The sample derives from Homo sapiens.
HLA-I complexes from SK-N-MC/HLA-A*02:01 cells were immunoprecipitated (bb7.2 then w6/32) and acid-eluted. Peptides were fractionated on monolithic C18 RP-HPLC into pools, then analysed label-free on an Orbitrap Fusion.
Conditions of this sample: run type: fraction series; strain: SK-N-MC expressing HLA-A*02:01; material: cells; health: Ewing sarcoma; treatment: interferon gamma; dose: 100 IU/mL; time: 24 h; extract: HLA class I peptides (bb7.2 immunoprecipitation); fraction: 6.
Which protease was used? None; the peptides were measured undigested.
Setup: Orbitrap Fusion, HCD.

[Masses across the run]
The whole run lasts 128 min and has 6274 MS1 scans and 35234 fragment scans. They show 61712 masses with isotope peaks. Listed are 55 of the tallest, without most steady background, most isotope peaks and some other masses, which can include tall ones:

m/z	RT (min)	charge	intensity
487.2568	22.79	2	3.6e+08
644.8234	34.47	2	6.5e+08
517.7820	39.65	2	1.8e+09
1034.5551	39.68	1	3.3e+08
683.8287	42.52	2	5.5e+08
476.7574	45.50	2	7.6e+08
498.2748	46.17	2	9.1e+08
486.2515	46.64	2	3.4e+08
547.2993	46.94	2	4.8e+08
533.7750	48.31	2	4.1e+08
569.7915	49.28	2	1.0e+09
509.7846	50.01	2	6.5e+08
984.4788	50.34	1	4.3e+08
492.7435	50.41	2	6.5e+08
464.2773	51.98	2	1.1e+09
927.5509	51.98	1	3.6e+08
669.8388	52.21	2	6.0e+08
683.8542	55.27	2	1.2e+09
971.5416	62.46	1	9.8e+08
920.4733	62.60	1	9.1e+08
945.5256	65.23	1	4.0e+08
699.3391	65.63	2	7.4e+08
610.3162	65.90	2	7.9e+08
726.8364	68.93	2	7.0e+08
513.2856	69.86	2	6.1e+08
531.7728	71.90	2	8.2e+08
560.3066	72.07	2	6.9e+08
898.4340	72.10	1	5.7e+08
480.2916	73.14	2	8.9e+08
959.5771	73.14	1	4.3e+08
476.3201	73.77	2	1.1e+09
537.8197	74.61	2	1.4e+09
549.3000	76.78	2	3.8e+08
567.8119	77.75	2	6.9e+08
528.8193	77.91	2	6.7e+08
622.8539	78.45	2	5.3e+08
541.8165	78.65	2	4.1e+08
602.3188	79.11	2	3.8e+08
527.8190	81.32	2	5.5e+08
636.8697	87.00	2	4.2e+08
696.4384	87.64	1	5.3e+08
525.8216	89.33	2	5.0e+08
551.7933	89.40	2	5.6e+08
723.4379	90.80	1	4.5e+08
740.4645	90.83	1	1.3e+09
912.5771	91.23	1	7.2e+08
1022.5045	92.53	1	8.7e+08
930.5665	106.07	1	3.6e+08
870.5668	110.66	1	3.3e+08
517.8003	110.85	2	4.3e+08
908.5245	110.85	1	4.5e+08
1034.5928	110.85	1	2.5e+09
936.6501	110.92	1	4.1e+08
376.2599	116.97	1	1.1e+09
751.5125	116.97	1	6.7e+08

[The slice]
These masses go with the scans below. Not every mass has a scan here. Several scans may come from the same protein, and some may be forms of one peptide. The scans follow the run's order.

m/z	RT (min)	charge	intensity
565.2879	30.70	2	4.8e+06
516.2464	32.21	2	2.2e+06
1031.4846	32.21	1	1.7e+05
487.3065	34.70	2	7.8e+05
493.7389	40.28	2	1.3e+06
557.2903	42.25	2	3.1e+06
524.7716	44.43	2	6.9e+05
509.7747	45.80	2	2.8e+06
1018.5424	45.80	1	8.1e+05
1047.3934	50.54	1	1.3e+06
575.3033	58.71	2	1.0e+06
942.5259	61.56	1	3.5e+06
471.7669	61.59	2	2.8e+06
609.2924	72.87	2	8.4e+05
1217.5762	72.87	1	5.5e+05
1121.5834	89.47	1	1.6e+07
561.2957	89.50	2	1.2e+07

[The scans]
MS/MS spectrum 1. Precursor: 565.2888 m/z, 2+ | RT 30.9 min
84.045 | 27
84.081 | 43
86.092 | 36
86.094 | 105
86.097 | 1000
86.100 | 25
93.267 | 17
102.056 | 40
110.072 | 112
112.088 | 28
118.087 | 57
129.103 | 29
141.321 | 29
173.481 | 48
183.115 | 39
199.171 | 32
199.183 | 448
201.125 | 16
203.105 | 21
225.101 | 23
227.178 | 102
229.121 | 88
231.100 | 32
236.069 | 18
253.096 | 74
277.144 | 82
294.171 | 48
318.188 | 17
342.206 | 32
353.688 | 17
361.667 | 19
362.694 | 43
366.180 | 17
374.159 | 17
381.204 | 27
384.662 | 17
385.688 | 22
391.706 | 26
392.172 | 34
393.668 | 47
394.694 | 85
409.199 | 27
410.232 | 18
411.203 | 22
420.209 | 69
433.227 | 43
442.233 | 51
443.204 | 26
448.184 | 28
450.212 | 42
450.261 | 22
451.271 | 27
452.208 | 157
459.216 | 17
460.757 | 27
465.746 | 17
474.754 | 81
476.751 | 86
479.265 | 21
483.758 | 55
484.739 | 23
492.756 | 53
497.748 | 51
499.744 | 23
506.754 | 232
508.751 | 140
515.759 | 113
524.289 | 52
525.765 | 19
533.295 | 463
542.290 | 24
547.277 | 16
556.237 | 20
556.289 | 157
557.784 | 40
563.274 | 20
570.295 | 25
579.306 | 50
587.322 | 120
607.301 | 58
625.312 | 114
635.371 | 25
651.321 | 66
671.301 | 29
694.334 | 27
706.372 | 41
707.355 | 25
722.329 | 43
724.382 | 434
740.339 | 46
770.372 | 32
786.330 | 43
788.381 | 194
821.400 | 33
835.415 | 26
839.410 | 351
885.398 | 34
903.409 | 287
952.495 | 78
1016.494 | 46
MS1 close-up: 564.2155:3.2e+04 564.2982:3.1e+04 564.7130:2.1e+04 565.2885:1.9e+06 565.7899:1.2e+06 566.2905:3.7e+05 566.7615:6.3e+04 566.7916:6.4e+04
Annotated peaks:
86.097  imm. L/I
533.295  precursor-CH4SO++
199.183  a2
724.382  y6-CH4SO
839.410  y7-CH4SO
903.409  y7
506.754  b8++
788.381  y6
556.289  precursor-H2O++
452.208  y7++
508.751  y8++
587.322  y5-CH4SO
110.072  imm. H
227.178  b2
229.121  y2-H2O
476.751  y8-CH4SO++
394.694  y6++
952.495  y8-CH4SO
253.096  internal-DH
420.209  y7-CH4SO++
651.321  y5
118.087  y1
442.233  b7++
497.748  b8-H2O++
294.171  internal-HR
1016.494  y8
433.227  b7-H2O++
362.694  y6-CH4SO++
102.056  imm. E
885.398  y7-H2O
770.372  y6-H2O
342.206  b3
231.100  internal-TE
112.088  imm. R-NH3
451.271  a4
84.045  imm. E-H2O
409.199  internal-DHR
391.706  b6++
443.204  y7-H2O++
635.371  b5
225.101  internal-DH-CO
499.744  y8-H2O++
385.688  y6-H2O++
479.265  b4
203.105  internal-TE-CO
556.237  internal-DHRM(+15.99)
318.188  b5++
366.180  internal-LDH
Best hit: LLDHRM(+15.99)TEV [99%]
Source protein: Catenin delta-2 (CTNND2, Q9UQB3)

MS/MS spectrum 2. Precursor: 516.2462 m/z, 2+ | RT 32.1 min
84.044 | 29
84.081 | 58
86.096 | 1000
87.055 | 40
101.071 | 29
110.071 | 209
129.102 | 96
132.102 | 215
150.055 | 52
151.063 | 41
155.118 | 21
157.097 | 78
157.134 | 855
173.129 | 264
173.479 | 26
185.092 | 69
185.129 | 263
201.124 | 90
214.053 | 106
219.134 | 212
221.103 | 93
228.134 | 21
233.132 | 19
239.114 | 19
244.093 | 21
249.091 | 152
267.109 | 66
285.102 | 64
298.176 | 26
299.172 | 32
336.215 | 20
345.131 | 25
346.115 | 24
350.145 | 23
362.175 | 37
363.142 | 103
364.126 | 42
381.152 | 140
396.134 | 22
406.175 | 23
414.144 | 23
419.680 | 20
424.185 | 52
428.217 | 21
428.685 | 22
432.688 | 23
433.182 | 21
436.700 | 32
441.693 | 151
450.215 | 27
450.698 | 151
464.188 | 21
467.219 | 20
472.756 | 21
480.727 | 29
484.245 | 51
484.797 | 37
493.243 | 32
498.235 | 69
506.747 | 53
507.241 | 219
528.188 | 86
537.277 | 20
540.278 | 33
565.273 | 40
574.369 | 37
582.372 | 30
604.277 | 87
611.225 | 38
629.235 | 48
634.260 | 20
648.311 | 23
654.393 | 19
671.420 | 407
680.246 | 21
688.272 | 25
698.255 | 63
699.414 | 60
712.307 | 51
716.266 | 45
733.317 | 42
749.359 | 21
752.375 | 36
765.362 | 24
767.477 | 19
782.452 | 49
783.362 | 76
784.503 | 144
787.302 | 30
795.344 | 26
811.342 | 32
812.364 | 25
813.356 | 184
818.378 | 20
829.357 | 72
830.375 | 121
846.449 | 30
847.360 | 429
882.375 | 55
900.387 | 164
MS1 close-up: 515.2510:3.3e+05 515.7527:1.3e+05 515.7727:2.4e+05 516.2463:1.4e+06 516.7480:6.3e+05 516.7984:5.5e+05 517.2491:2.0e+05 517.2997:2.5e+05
Annotated peaks:
86.096  imm. L/I
157.134  a2
847.360  y7
185.129  b2
507.241  precursor-H2O++
132.102  y1
219.134  y2
110.071  imm. H
813.356  b7
900.387  b8
249.091  internal-M(+15.99)T
441.693  b8-H2O++
450.698  b8++
381.152  internal-NEH
363.142  internal-NEH-H2O
201.124  y2-H2O
604.277  y5
528.188  internal-NEHM(+15.99)
783.362  y7-CH4SO
829.357  y7-H2O
267.109  internal-EH
285.102  internal-HM(+15.99)
882.375  b8-H2O
424.185  y7++
712.307  b6
484.245  precursor-CH4SO++
733.317  y6
87.055  imm. N
565.273  b5
540.278  y5-CH4SO
299.172  b3
84.044  imm. E-H2O
480.727  y8++
795.344  b7-H2O
414.144  internal-EHM(+15.99)
648.311  b6-CH4SO
396.134  internal-EHM(+15.99)-H2O
428.217  b4
228.134  internal-LN
244.093  internal-NE
749.359  b7-CH4SO
467.219  y4
537.277  a5
239.114  internal-EH-CO
Best hit: ALNEHM(+15.99)TSL [99%]
Source protein: E3 ubiquitin-protein ligase ARIH2 (ARIH2, O95376)

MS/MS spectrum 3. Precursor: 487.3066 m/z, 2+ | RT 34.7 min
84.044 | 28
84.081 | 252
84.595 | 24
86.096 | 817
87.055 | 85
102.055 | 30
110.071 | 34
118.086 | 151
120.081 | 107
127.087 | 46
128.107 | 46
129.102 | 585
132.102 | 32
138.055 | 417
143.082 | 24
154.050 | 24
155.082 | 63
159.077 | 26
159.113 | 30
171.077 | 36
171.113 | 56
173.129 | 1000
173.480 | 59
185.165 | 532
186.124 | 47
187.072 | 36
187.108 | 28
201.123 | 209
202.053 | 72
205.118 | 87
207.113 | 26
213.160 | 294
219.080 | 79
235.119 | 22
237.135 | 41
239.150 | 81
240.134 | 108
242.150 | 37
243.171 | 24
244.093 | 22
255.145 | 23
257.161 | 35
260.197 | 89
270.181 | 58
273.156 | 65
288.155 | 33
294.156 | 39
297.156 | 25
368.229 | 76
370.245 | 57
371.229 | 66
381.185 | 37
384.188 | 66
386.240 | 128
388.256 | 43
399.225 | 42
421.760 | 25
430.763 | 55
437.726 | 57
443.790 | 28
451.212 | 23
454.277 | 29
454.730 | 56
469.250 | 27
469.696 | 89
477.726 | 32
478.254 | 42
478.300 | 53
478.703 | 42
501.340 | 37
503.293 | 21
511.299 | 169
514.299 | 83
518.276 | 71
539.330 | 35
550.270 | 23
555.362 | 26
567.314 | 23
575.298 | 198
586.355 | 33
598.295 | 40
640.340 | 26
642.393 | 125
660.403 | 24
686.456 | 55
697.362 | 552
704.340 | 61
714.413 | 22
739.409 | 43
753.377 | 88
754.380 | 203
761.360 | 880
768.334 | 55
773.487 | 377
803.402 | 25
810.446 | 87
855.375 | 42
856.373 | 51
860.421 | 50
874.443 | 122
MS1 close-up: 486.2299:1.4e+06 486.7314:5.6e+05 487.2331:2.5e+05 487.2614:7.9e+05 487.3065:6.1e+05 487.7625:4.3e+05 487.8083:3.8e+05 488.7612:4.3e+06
Annotated peaks:
173.129  a2
86.096  imm. L/I
773.487  y7
84.081  imm. K-NH3
201.123  b2
386.240  internal-LSGK
260.197  y2
371.229  y3-NH3
273.156  internal-SGK
370.245  y3-H2O
686.456  y6
478.300  precursor-H2O++
388.256  y3
501.340  y4
288.155  b3
586.355  b6
132.102  y1
84.044  imm. Q-NH3
443.790  y8++
421.760  b8++
243.171  y2-NH3
255.145  internal-SGK-H2O
714.413  b7
Best hit: SLSGKIQKL [99%]
Source protein: Alpha-1,3-mannosyl-glycoprotein 4-beta-N-acetylglucosaminyltransferase A (MGAT4A, Q9UM21)

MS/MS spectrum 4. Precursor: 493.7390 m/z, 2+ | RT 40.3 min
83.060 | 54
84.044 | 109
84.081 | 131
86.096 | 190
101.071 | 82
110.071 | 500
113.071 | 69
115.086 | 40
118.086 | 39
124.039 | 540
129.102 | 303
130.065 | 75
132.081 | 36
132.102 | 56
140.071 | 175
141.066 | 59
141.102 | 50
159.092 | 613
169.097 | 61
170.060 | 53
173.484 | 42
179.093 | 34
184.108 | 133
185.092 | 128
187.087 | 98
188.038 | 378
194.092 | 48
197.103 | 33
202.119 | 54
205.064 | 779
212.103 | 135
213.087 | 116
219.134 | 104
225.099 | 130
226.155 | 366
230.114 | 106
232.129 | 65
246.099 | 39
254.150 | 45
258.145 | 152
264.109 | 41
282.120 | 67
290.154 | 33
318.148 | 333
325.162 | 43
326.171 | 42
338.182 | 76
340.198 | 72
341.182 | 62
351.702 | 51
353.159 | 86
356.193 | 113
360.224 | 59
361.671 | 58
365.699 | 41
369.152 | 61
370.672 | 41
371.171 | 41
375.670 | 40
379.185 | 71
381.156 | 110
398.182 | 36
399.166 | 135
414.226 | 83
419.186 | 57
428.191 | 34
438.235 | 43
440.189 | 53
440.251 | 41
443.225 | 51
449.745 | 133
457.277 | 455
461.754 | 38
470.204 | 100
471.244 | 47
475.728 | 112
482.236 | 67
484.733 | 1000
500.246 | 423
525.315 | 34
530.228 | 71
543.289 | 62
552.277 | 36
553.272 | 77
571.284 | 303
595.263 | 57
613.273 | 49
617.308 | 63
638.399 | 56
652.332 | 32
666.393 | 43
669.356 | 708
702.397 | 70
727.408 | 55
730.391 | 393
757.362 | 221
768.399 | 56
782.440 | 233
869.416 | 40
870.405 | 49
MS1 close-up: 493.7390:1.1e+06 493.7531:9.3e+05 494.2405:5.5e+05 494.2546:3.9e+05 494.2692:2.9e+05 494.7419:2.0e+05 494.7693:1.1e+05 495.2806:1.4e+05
Annotated peaks:
484.733  precursor-H2O++
159.092  imm. W
110.071  imm. H
500.246  y5
571.284  y6
757.362  y7
86.096  imm. L/I
399.166  b3-NH3
212.103  b2-H2O
213.087  b2-NH3
356.193  y3
84.044  imm. Q-NH3
230.114  b2
219.134  y2
470.204  b4-NH3
353.159  internal-AGSH
101.071  a1
553.272  y6-H2O
338.182  y3-H2O
379.185  y7++
282.120  internal-GSH
482.236  y5-H2O
369.152  internal-GSHS
419.186  b8-H2O++
132.102  y1
202.119  a2
443.225  y4
613.273  b6-H2O
264.109  internal-GSH-H2O
375.670  b7-H2O++
398.182  b3-H2O
428.191  b8++
Best hit: QTWAGSHSL [99%]
Source protein: HLA class I histocompatibility antigen, alpha chain E (HLA-E, P13747)
Probable co-eluting peptide: GM(+15.99)LPDPKNV, charge 2, m/z 493.75; its peaks: y1 118.086, b2 205.064, y2 232.129, b3 318.148, y3 360.224, y4 457.277, b5 530.228, y6 669.356, y7 782.440, b8 869.416

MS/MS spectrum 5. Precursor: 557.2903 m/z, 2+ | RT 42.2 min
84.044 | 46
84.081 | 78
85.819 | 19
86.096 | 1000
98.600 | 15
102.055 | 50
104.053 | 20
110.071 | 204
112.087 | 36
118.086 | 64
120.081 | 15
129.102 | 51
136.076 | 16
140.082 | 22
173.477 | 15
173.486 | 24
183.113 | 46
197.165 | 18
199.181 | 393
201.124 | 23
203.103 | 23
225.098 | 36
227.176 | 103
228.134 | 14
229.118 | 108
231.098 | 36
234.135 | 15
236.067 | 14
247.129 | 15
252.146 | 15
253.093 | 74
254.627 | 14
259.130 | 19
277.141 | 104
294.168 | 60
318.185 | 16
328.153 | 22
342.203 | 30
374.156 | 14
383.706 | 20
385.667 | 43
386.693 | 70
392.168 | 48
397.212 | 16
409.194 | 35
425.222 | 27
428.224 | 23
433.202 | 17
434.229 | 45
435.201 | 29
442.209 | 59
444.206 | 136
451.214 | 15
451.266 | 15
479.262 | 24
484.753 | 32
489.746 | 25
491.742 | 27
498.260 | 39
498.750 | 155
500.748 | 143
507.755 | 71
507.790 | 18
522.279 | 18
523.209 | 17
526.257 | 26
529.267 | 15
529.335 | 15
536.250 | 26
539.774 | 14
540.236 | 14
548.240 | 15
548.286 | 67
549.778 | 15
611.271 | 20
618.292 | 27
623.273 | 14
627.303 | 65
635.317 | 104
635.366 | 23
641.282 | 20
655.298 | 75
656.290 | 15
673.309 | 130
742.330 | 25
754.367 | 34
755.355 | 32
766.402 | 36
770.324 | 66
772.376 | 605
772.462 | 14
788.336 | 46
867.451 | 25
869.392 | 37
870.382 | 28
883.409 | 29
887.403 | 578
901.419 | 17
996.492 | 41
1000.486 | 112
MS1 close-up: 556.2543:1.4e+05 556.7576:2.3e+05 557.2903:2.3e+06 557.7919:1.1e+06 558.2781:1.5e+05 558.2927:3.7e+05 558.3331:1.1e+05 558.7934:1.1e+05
Against scan 1, this peptide measures about 16.00 Da lighter. Shared peaks include that scan's b2, b3, b4, b5, b5++ and y1. Moved by the same mass, divided by the ion's charge: that scan's b6++ to 383.706, b7++ to 434.229, b8++ to 498.750, y5 to 635.317, y6 to 772.376.
Annotated peaks:
86.096  imm. L/I
772.376  y6
887.403  y7
199.181  a2
110.071  imm. H
498.750  b8++
500.748  y8++
444.206  y7++
1000.486  y8
229.118  y2-H2O
635.317  y5
227.176  b2
253.093  internal-DH
386.693  y6++
548.286  precursor-H2O++
118.086  y1
294.168  internal-HR
102.055  imm. E
84.044  imm. E-H2O
434.229  b7++
996.492  b8
869.392  y7-H2O
225.098  internal-DH-CO
231.098  internal-TE
112.087  imm. R-NH3
766.402  b6
409.194  internal-DHR
754.367  y6-H2O
755.355  y6-NH3
342.203  b3
435.201  y7-H2O++
870.382  y7-NH3
491.742  y8-H2O++
425.222  b7-H2O++
618.292  y5-NH3
526.257  internal-HRMT
489.746  b8-H2O++
867.451  b7
479.262  b4
635.366  b5
203.103  internal-TE-CO
383.706  b6++
104.053  imm. M
522.279  internal-LDHR
318.185  b5++
451.266  a4
247.129  y2
540.236  internal-DHRM
Best hit: LLDHRMTEV [99%]
Source protein: Catenin delta-2 (CTNND2, Q9UQB3)

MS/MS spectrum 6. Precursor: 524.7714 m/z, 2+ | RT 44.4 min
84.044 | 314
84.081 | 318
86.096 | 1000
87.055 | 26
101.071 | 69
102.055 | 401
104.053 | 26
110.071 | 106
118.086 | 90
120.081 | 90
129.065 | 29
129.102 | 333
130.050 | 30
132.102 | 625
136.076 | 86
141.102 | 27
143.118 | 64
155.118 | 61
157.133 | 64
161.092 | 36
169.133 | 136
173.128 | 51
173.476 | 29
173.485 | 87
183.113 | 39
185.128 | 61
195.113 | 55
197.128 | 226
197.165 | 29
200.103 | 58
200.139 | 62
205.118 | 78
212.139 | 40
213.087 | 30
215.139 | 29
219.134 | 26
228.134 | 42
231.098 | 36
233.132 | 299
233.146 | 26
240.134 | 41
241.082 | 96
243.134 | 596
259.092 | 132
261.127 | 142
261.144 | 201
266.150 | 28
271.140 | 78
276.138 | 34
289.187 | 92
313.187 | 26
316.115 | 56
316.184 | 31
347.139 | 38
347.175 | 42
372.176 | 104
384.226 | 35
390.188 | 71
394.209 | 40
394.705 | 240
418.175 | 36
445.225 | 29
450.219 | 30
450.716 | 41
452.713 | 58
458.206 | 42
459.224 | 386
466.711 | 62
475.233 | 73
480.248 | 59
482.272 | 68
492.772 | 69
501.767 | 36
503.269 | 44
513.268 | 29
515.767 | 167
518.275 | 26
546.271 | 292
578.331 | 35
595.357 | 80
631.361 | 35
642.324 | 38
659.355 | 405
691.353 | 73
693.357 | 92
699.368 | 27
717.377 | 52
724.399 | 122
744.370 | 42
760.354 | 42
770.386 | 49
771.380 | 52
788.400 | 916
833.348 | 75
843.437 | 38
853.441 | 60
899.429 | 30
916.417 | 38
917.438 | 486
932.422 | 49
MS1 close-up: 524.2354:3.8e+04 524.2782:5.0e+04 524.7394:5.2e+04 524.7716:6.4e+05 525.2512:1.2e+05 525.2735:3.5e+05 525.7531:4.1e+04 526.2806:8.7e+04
Annotated peaks:
86.096  imm. L/I
788.400  b7
132.102  y1
243.134  y2-H2O
917.438  b8
659.355  b6
102.055  imm. E
459.224  b8++
84.081  imm. K-NH3
84.044  imm. E-H2O
546.271  b5
394.705  b7++
261.144  y2
515.767  precursor-H2O++
259.092  internal-EE
724.399  b7-CH4SO
372.176  y3-H2O
241.082  internal-EE-H2O
595.357  b6-CH4SO
271.140  internal-AQA
475.233  b4
390.188  y3
101.071  imm. Q
492.772  precursor-CH4SO++
482.272  b5-CH4SO
157.133  internal-AL-CO
185.128  internal-AL
853.441  b8-CH4SO
200.103  internal-AQ
770.386  b7-H2O
503.269  y4
347.175  b3
458.206  b4-NH3
212.139  b2-CH4SO
642.324  b6-NH3
347.139  internal-M(+15.99)AQ
418.175  internal-M(+15.99)AQA
231.098  internal-EE-CO
384.226  internal-AQAL
631.361  a6
276.138  b2
450.219  b8-H2O++
899.429  b8-H2O
313.187  internal-QAL
518.275  a5
104.053  imm. M
Best hit: KM(+15.99)AQALEEL [99%]
Source protein: Lamin-B2 (LMNB2, Q03252)

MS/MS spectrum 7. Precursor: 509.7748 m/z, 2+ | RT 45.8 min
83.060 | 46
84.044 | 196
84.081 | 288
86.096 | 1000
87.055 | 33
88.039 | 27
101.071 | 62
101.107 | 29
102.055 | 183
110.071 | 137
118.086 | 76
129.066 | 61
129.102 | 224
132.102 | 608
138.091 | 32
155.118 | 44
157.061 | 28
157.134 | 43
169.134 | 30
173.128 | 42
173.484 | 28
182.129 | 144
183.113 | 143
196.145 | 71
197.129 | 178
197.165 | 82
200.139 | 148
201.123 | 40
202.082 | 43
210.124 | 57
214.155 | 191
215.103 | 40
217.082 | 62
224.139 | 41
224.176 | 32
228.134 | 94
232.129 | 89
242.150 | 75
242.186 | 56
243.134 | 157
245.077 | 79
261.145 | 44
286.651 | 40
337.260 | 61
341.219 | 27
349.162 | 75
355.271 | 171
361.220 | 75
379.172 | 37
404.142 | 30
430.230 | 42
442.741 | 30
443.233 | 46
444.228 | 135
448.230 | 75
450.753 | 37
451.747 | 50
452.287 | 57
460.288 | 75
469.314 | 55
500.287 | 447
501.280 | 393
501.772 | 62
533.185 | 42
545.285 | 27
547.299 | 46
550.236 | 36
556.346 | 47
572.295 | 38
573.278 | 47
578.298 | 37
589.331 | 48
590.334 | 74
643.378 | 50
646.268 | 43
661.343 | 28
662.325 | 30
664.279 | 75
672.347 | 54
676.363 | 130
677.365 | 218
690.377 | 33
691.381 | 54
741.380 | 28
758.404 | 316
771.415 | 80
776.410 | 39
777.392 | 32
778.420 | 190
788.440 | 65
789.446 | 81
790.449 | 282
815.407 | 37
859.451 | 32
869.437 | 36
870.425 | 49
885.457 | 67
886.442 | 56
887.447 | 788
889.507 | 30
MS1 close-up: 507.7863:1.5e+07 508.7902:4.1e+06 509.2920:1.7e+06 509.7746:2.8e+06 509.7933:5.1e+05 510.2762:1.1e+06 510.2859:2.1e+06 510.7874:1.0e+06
Annotated peaks:
86.096  imm. L/I
887.447  b8
132.102  y1
758.404  b7
84.081  imm. K-NH3
84.044  imm. E-H2O
102.055  imm. E
355.271  b3
243.134  y2-H2O
444.228  b8++
664.279  y6
337.260  b3-H2O
452.287  b4-NH3
242.186  b2
469.314  b4
643.378  b6
870.425  b8-NH3
556.346  b5
261.145  y2
646.268  y6-H2O
550.236  y5
869.437  b8-H2O
87.055  imm. N
224.176  b2-H2O
859.451  a8
404.142  internal-NSSD
101.107  a1
741.380  b7-NH3
88.039  imm. D
Best hit: KLINSSDEL [99%]
Source protein: Myotubularin-related protein 12 (MTMR12, Q9C0I1)
Probable co-eluting peptide: QVLSEVSRV, charge 2, m/z 508.79; its peaks: y1 118.086, b2 228.134, b3 341.219, y3 361.220, y4 460.288, y5 589.331, y6 676.363, y7 789.446

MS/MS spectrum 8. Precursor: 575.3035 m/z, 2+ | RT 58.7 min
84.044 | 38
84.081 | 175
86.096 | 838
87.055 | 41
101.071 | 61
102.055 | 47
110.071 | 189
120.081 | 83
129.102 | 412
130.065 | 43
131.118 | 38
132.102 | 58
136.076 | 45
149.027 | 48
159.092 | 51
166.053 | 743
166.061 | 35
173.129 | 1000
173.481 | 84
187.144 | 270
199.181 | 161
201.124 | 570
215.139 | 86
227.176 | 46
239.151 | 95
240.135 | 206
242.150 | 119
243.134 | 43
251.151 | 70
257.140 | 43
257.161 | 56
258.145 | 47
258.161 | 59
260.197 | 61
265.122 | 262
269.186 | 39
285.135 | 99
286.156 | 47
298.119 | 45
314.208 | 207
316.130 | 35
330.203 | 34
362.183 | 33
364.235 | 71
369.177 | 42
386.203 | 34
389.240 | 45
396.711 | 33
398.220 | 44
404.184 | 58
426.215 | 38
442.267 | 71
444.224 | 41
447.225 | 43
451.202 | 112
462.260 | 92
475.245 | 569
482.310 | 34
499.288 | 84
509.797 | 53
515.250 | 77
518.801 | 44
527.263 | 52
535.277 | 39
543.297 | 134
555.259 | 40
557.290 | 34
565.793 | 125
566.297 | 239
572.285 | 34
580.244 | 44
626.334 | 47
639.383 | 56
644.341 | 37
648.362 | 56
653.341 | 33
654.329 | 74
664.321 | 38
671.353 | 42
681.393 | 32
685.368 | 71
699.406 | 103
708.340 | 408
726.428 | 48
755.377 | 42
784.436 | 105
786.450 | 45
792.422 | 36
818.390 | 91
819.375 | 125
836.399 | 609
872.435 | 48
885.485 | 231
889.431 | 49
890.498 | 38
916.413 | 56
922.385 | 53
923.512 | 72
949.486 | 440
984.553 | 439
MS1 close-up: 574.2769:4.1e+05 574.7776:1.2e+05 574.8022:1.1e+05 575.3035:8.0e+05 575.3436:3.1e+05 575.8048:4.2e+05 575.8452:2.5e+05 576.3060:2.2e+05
Annotated peaks:
173.129  a2
86.096  imm. L/I
166.053  y1
836.399  y6
201.124  b2
475.245  y7++
949.486  y7
984.553  b8
708.340  y5
265.122  y2
566.297  precursor-H2O++
885.485  b7
314.208  b3
240.135  internal-KE-H2O
84.081  imm. K-NH3
543.297  internal-KEWV
819.375  y6-NH3
242.150  internal-IQ
451.202  y3
699.406  b6
818.390  y6-H2O
499.288  internal-IQKE
442.267  b4
101.071  imm. Q
258.161  internal-WV-CO
257.161  internal-QK
159.092  imm. W
102.055  imm. E
258.145  internal-KE
286.156  internal-WV
298.119  internal-EW-H2O
580.244  y4
444.224  internal-KEW
84.044  imm. E-H2O
426.215  internal-KEW-H2O
644.341  y5-CH4SO
316.130  internal-EW
572.285  internal-QKEW
386.203  internal-QKE
681.393  b6-H2O
Best hit: SLIQKEWVM(+15.99) [99%]
Source protein: Myotubularin-related protein 12 (MTMR12, Q9C0I1) (or a close relative)
Probable co-eluting peptide: ILHFHIEKL, charge 2, m/z 575.34; its peaks: y1 132.102, b2 227.176, y2 260.197, b3 364.235, y3 389.240, y5 639.383, b5 648.362, y6 786.450, y7 923.512

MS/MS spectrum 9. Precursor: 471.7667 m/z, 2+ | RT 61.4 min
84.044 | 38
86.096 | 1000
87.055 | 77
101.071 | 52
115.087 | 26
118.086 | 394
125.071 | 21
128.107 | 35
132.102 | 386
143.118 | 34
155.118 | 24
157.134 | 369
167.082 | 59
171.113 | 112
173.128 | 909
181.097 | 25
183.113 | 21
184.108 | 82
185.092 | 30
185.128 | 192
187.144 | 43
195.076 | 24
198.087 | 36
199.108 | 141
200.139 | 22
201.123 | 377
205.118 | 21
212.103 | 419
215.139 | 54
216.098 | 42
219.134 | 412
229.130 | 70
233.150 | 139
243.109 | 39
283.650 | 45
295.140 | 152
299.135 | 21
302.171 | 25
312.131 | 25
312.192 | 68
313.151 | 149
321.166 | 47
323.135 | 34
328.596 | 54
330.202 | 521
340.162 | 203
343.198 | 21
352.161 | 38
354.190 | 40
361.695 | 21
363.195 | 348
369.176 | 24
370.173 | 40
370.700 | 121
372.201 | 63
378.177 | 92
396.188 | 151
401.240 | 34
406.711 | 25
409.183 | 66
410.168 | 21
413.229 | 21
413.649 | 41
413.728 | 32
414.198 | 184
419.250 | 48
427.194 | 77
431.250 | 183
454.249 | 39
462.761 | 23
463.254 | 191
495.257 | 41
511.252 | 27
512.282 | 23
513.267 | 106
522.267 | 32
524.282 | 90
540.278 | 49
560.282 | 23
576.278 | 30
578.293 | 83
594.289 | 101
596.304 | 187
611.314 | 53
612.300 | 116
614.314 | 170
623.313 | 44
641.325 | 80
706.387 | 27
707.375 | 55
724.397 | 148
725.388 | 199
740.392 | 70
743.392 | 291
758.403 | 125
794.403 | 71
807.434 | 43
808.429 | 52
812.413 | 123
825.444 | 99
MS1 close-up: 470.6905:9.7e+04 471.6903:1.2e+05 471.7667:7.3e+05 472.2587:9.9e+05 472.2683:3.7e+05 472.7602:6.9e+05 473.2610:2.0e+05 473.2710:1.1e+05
Annotated peaks:
86.096  imm. L/I
219.134  y2
118.086  y1
201.123  y2-H2O
157.134  a2
340.162  internal-PNQ
185.128  b2
463.254  precursor-NH3++
724.397  b7
758.403  y7
594.289  b6-NH3
825.444  b8
524.282  b5
641.325  internal-PNQSLT
427.194  internal-PNQS
87.055  imm. N
740.392  y7-H2O
707.375  b7-NH3
611.314  b6
101.071  imm. Q
540.278  internal-PNQSL
419.250  y4
807.434  b8-H2O
84.044  imm. Q-NH3
401.240  y4-H2O
706.387  b7-H2O
302.171  internal-SLT
462.761  precursor-H2O++
Best hit: ALPNQSLTV [99%]
Source protein: Biorientation of chromosomes in cell division protein 1-like 1 (BOD1L1, Q8NFC6)
Probable co-eluting peptide: SLPNTTPTI, charge 2, m/z 472.26; its peaks: y1 132.102, y2 233.150, y3 330.202, y4 431.250, b5 513.267, b6 614.314, y7 743.392, b8 812.413

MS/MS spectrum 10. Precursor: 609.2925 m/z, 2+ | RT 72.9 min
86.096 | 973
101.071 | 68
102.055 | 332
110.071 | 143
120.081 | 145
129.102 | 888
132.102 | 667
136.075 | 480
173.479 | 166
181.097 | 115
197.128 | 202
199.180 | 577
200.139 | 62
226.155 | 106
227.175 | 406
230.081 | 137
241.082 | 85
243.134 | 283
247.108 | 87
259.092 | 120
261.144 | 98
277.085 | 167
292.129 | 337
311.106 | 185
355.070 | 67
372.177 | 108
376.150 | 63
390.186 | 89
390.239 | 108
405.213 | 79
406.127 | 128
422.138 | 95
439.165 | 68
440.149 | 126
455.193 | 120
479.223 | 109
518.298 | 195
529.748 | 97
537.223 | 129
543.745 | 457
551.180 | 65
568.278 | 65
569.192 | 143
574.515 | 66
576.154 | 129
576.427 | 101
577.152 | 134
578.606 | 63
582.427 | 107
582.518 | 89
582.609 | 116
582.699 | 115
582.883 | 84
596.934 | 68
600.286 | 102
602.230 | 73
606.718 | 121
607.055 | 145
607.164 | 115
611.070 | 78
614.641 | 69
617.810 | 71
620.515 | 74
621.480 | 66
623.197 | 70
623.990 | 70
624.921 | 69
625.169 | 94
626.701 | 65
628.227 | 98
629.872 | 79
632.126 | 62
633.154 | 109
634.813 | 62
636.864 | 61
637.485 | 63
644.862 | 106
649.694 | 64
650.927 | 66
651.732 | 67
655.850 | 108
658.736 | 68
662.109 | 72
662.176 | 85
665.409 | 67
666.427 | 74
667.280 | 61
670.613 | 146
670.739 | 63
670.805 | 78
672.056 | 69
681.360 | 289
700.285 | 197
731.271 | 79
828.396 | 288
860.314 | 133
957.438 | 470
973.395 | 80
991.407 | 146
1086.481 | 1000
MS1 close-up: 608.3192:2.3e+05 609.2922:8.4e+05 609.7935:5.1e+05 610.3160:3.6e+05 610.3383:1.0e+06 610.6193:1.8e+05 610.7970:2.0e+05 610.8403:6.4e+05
Annotated peaks:
1086.481  b8
86.096  imm. L/I
132.102  y1
199.180  a2
136.075  imm. Y
957.438  b7
227.175  b2
292.129  internal-YQ
102.055  imm. E
681.360  b5
828.396  b6
243.134  y2-H2O
700.285  y5
518.298  b4
311.106  internal-YM(+15.99)
277.085  internal-M(+15.99)E
991.407  y7
569.192  internal-YM(+15.99)EE
537.223  y4
406.127  internal-M(+15.99)EE
440.149  internal-YM(+15.99)E
259.092  internal-EE
455.193  internal-YQY
390.239  b3
372.177  y3-H2O
600.286  precursor-H2O++
261.144  y2
422.138  internal-YM(+15.99)E-H2O
390.186  y3
241.082  internal-EE-H2O
973.395  y7-H2O
405.213  internal-IYQ
602.230  internal-YQYM(+15.99)
101.071  imm. Q
439.165  internal-QYM(+15.99)
568.278  internal-IYQY
Best hit: IIYQYM(+15.99)EEI [99%]
Source protein: Squalene synthase (FDFT1, P37268)

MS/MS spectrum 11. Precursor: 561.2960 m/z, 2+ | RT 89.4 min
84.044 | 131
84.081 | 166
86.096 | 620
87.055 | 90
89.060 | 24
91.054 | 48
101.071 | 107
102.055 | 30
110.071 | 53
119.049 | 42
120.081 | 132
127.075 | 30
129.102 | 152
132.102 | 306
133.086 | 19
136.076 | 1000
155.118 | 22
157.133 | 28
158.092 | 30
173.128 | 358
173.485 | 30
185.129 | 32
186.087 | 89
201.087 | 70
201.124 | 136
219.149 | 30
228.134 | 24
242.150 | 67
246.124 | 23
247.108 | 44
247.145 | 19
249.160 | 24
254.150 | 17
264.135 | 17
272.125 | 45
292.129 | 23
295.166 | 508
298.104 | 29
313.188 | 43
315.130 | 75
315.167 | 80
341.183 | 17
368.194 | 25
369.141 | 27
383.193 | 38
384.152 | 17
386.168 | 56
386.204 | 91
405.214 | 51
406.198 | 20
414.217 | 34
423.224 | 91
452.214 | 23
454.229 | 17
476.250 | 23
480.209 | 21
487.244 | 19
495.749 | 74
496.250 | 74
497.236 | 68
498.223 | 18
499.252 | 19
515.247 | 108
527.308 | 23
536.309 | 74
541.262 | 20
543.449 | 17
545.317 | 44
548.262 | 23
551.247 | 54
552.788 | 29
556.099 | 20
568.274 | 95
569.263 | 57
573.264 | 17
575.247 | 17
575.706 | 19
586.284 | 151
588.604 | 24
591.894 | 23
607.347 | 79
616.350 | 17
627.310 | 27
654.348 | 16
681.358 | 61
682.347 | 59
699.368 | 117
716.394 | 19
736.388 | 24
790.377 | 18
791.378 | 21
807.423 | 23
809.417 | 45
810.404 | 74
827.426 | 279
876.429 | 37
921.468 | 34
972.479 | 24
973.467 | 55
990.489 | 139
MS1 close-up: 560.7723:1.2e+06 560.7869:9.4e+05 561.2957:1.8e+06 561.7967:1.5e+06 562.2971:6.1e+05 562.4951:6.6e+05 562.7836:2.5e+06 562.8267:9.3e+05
Annotated peaks:
136.076  imm. Y
86.096  imm. L/I
295.166  y2
173.128  a2
132.102  y1
827.426  b8
586.284  b6
990.489  b9
201.124  b2
84.044  imm. E-H2O
699.368  b7
515.247  b5
101.071  imm. Q
568.274  b6-H2O
423.224  y3
386.204  b4
87.055  imm. N
186.087  internal-NA
315.167  b3
607.347  y5
315.130  internal-NAE
810.404  b8-NH3
536.309  y4
201.087  internal-AE
497.236  b5-H2O
242.150  internal-LQ
681.358  b7-H2O
682.347  b7-NH3
386.168  internal-NAEA
973.467  b9-NH3
405.214  y3-H2O
272.125  internal-AEA
809.417  b8-H2O
313.188  internal-ALQ
921.468  y8
185.129  internal-AL
102.055  imm. E
158.092  internal-NA-CO
552.788  precursor-NH3++
157.133  internal-AL-CO
368.194  b4-H2O
736.388  y6
228.134  internal-LN
972.479  b9-H2O
476.250  internal-ALQY
807.423  y7
292.129  internal-QY
406.198  y3-NH3
498.223  b5-NH3
264.135  internal-QY-CO
Best hit: SLNAEALQYL [99%]
Source protein: Exportin-2 (CSE1L, P55060)

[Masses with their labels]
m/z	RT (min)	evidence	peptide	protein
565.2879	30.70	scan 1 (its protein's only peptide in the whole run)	LLDHRM(+15.99)TEV	CTNND2 (rests on one peptide)
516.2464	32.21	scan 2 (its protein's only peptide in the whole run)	ALNEHM(+15.99)TSL	ARIH2 (rests on one peptide)
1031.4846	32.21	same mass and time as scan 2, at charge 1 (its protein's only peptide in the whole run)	ALNEHM(+15.99)TSL	ARIH2 (rests on one peptide)
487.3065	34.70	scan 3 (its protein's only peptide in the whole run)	SLSGKIQKL	MGAT4A (rests on one peptide)
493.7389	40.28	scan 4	QTWAGSHSL	HLA-E
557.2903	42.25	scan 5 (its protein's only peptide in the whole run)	LLDHRMTEV	CTNND2 (rests on one peptide)
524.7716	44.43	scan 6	KM(+15.99)AQALEEL	LMNB2
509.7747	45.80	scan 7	KLINSSDEL	MTMR12
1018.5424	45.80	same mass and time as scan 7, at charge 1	KLINSSDEL	MTMR12
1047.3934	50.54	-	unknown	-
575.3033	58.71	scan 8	SLIQKEWVM(+15.99)	MTMR12 (or a close relative)
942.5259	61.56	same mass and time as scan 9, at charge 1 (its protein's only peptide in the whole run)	ALPNQSLTV	BOD1L1 (rests on one peptide)
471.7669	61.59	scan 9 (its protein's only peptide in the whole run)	ALPNQSLTV	BOD1L1 (rests on one peptide)
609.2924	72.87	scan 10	IIYQYM(+15.99)EEI	FDFT1
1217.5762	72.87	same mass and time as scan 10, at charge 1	IIYQYM(+15.99)EEI	FDFT1
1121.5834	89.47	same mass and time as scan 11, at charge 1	SLNAEALQYL	CSE1L
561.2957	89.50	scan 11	SLNAEALQYL	CSE1L

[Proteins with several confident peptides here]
- Scans 7 and 8: 2 peptides of Myotubularin-related protein 12 (MTMR12, Q9C0I1). These scans cover residues 421-429 and 597-605 of its 747 residues. 1 of the peptides could also come from a close relative.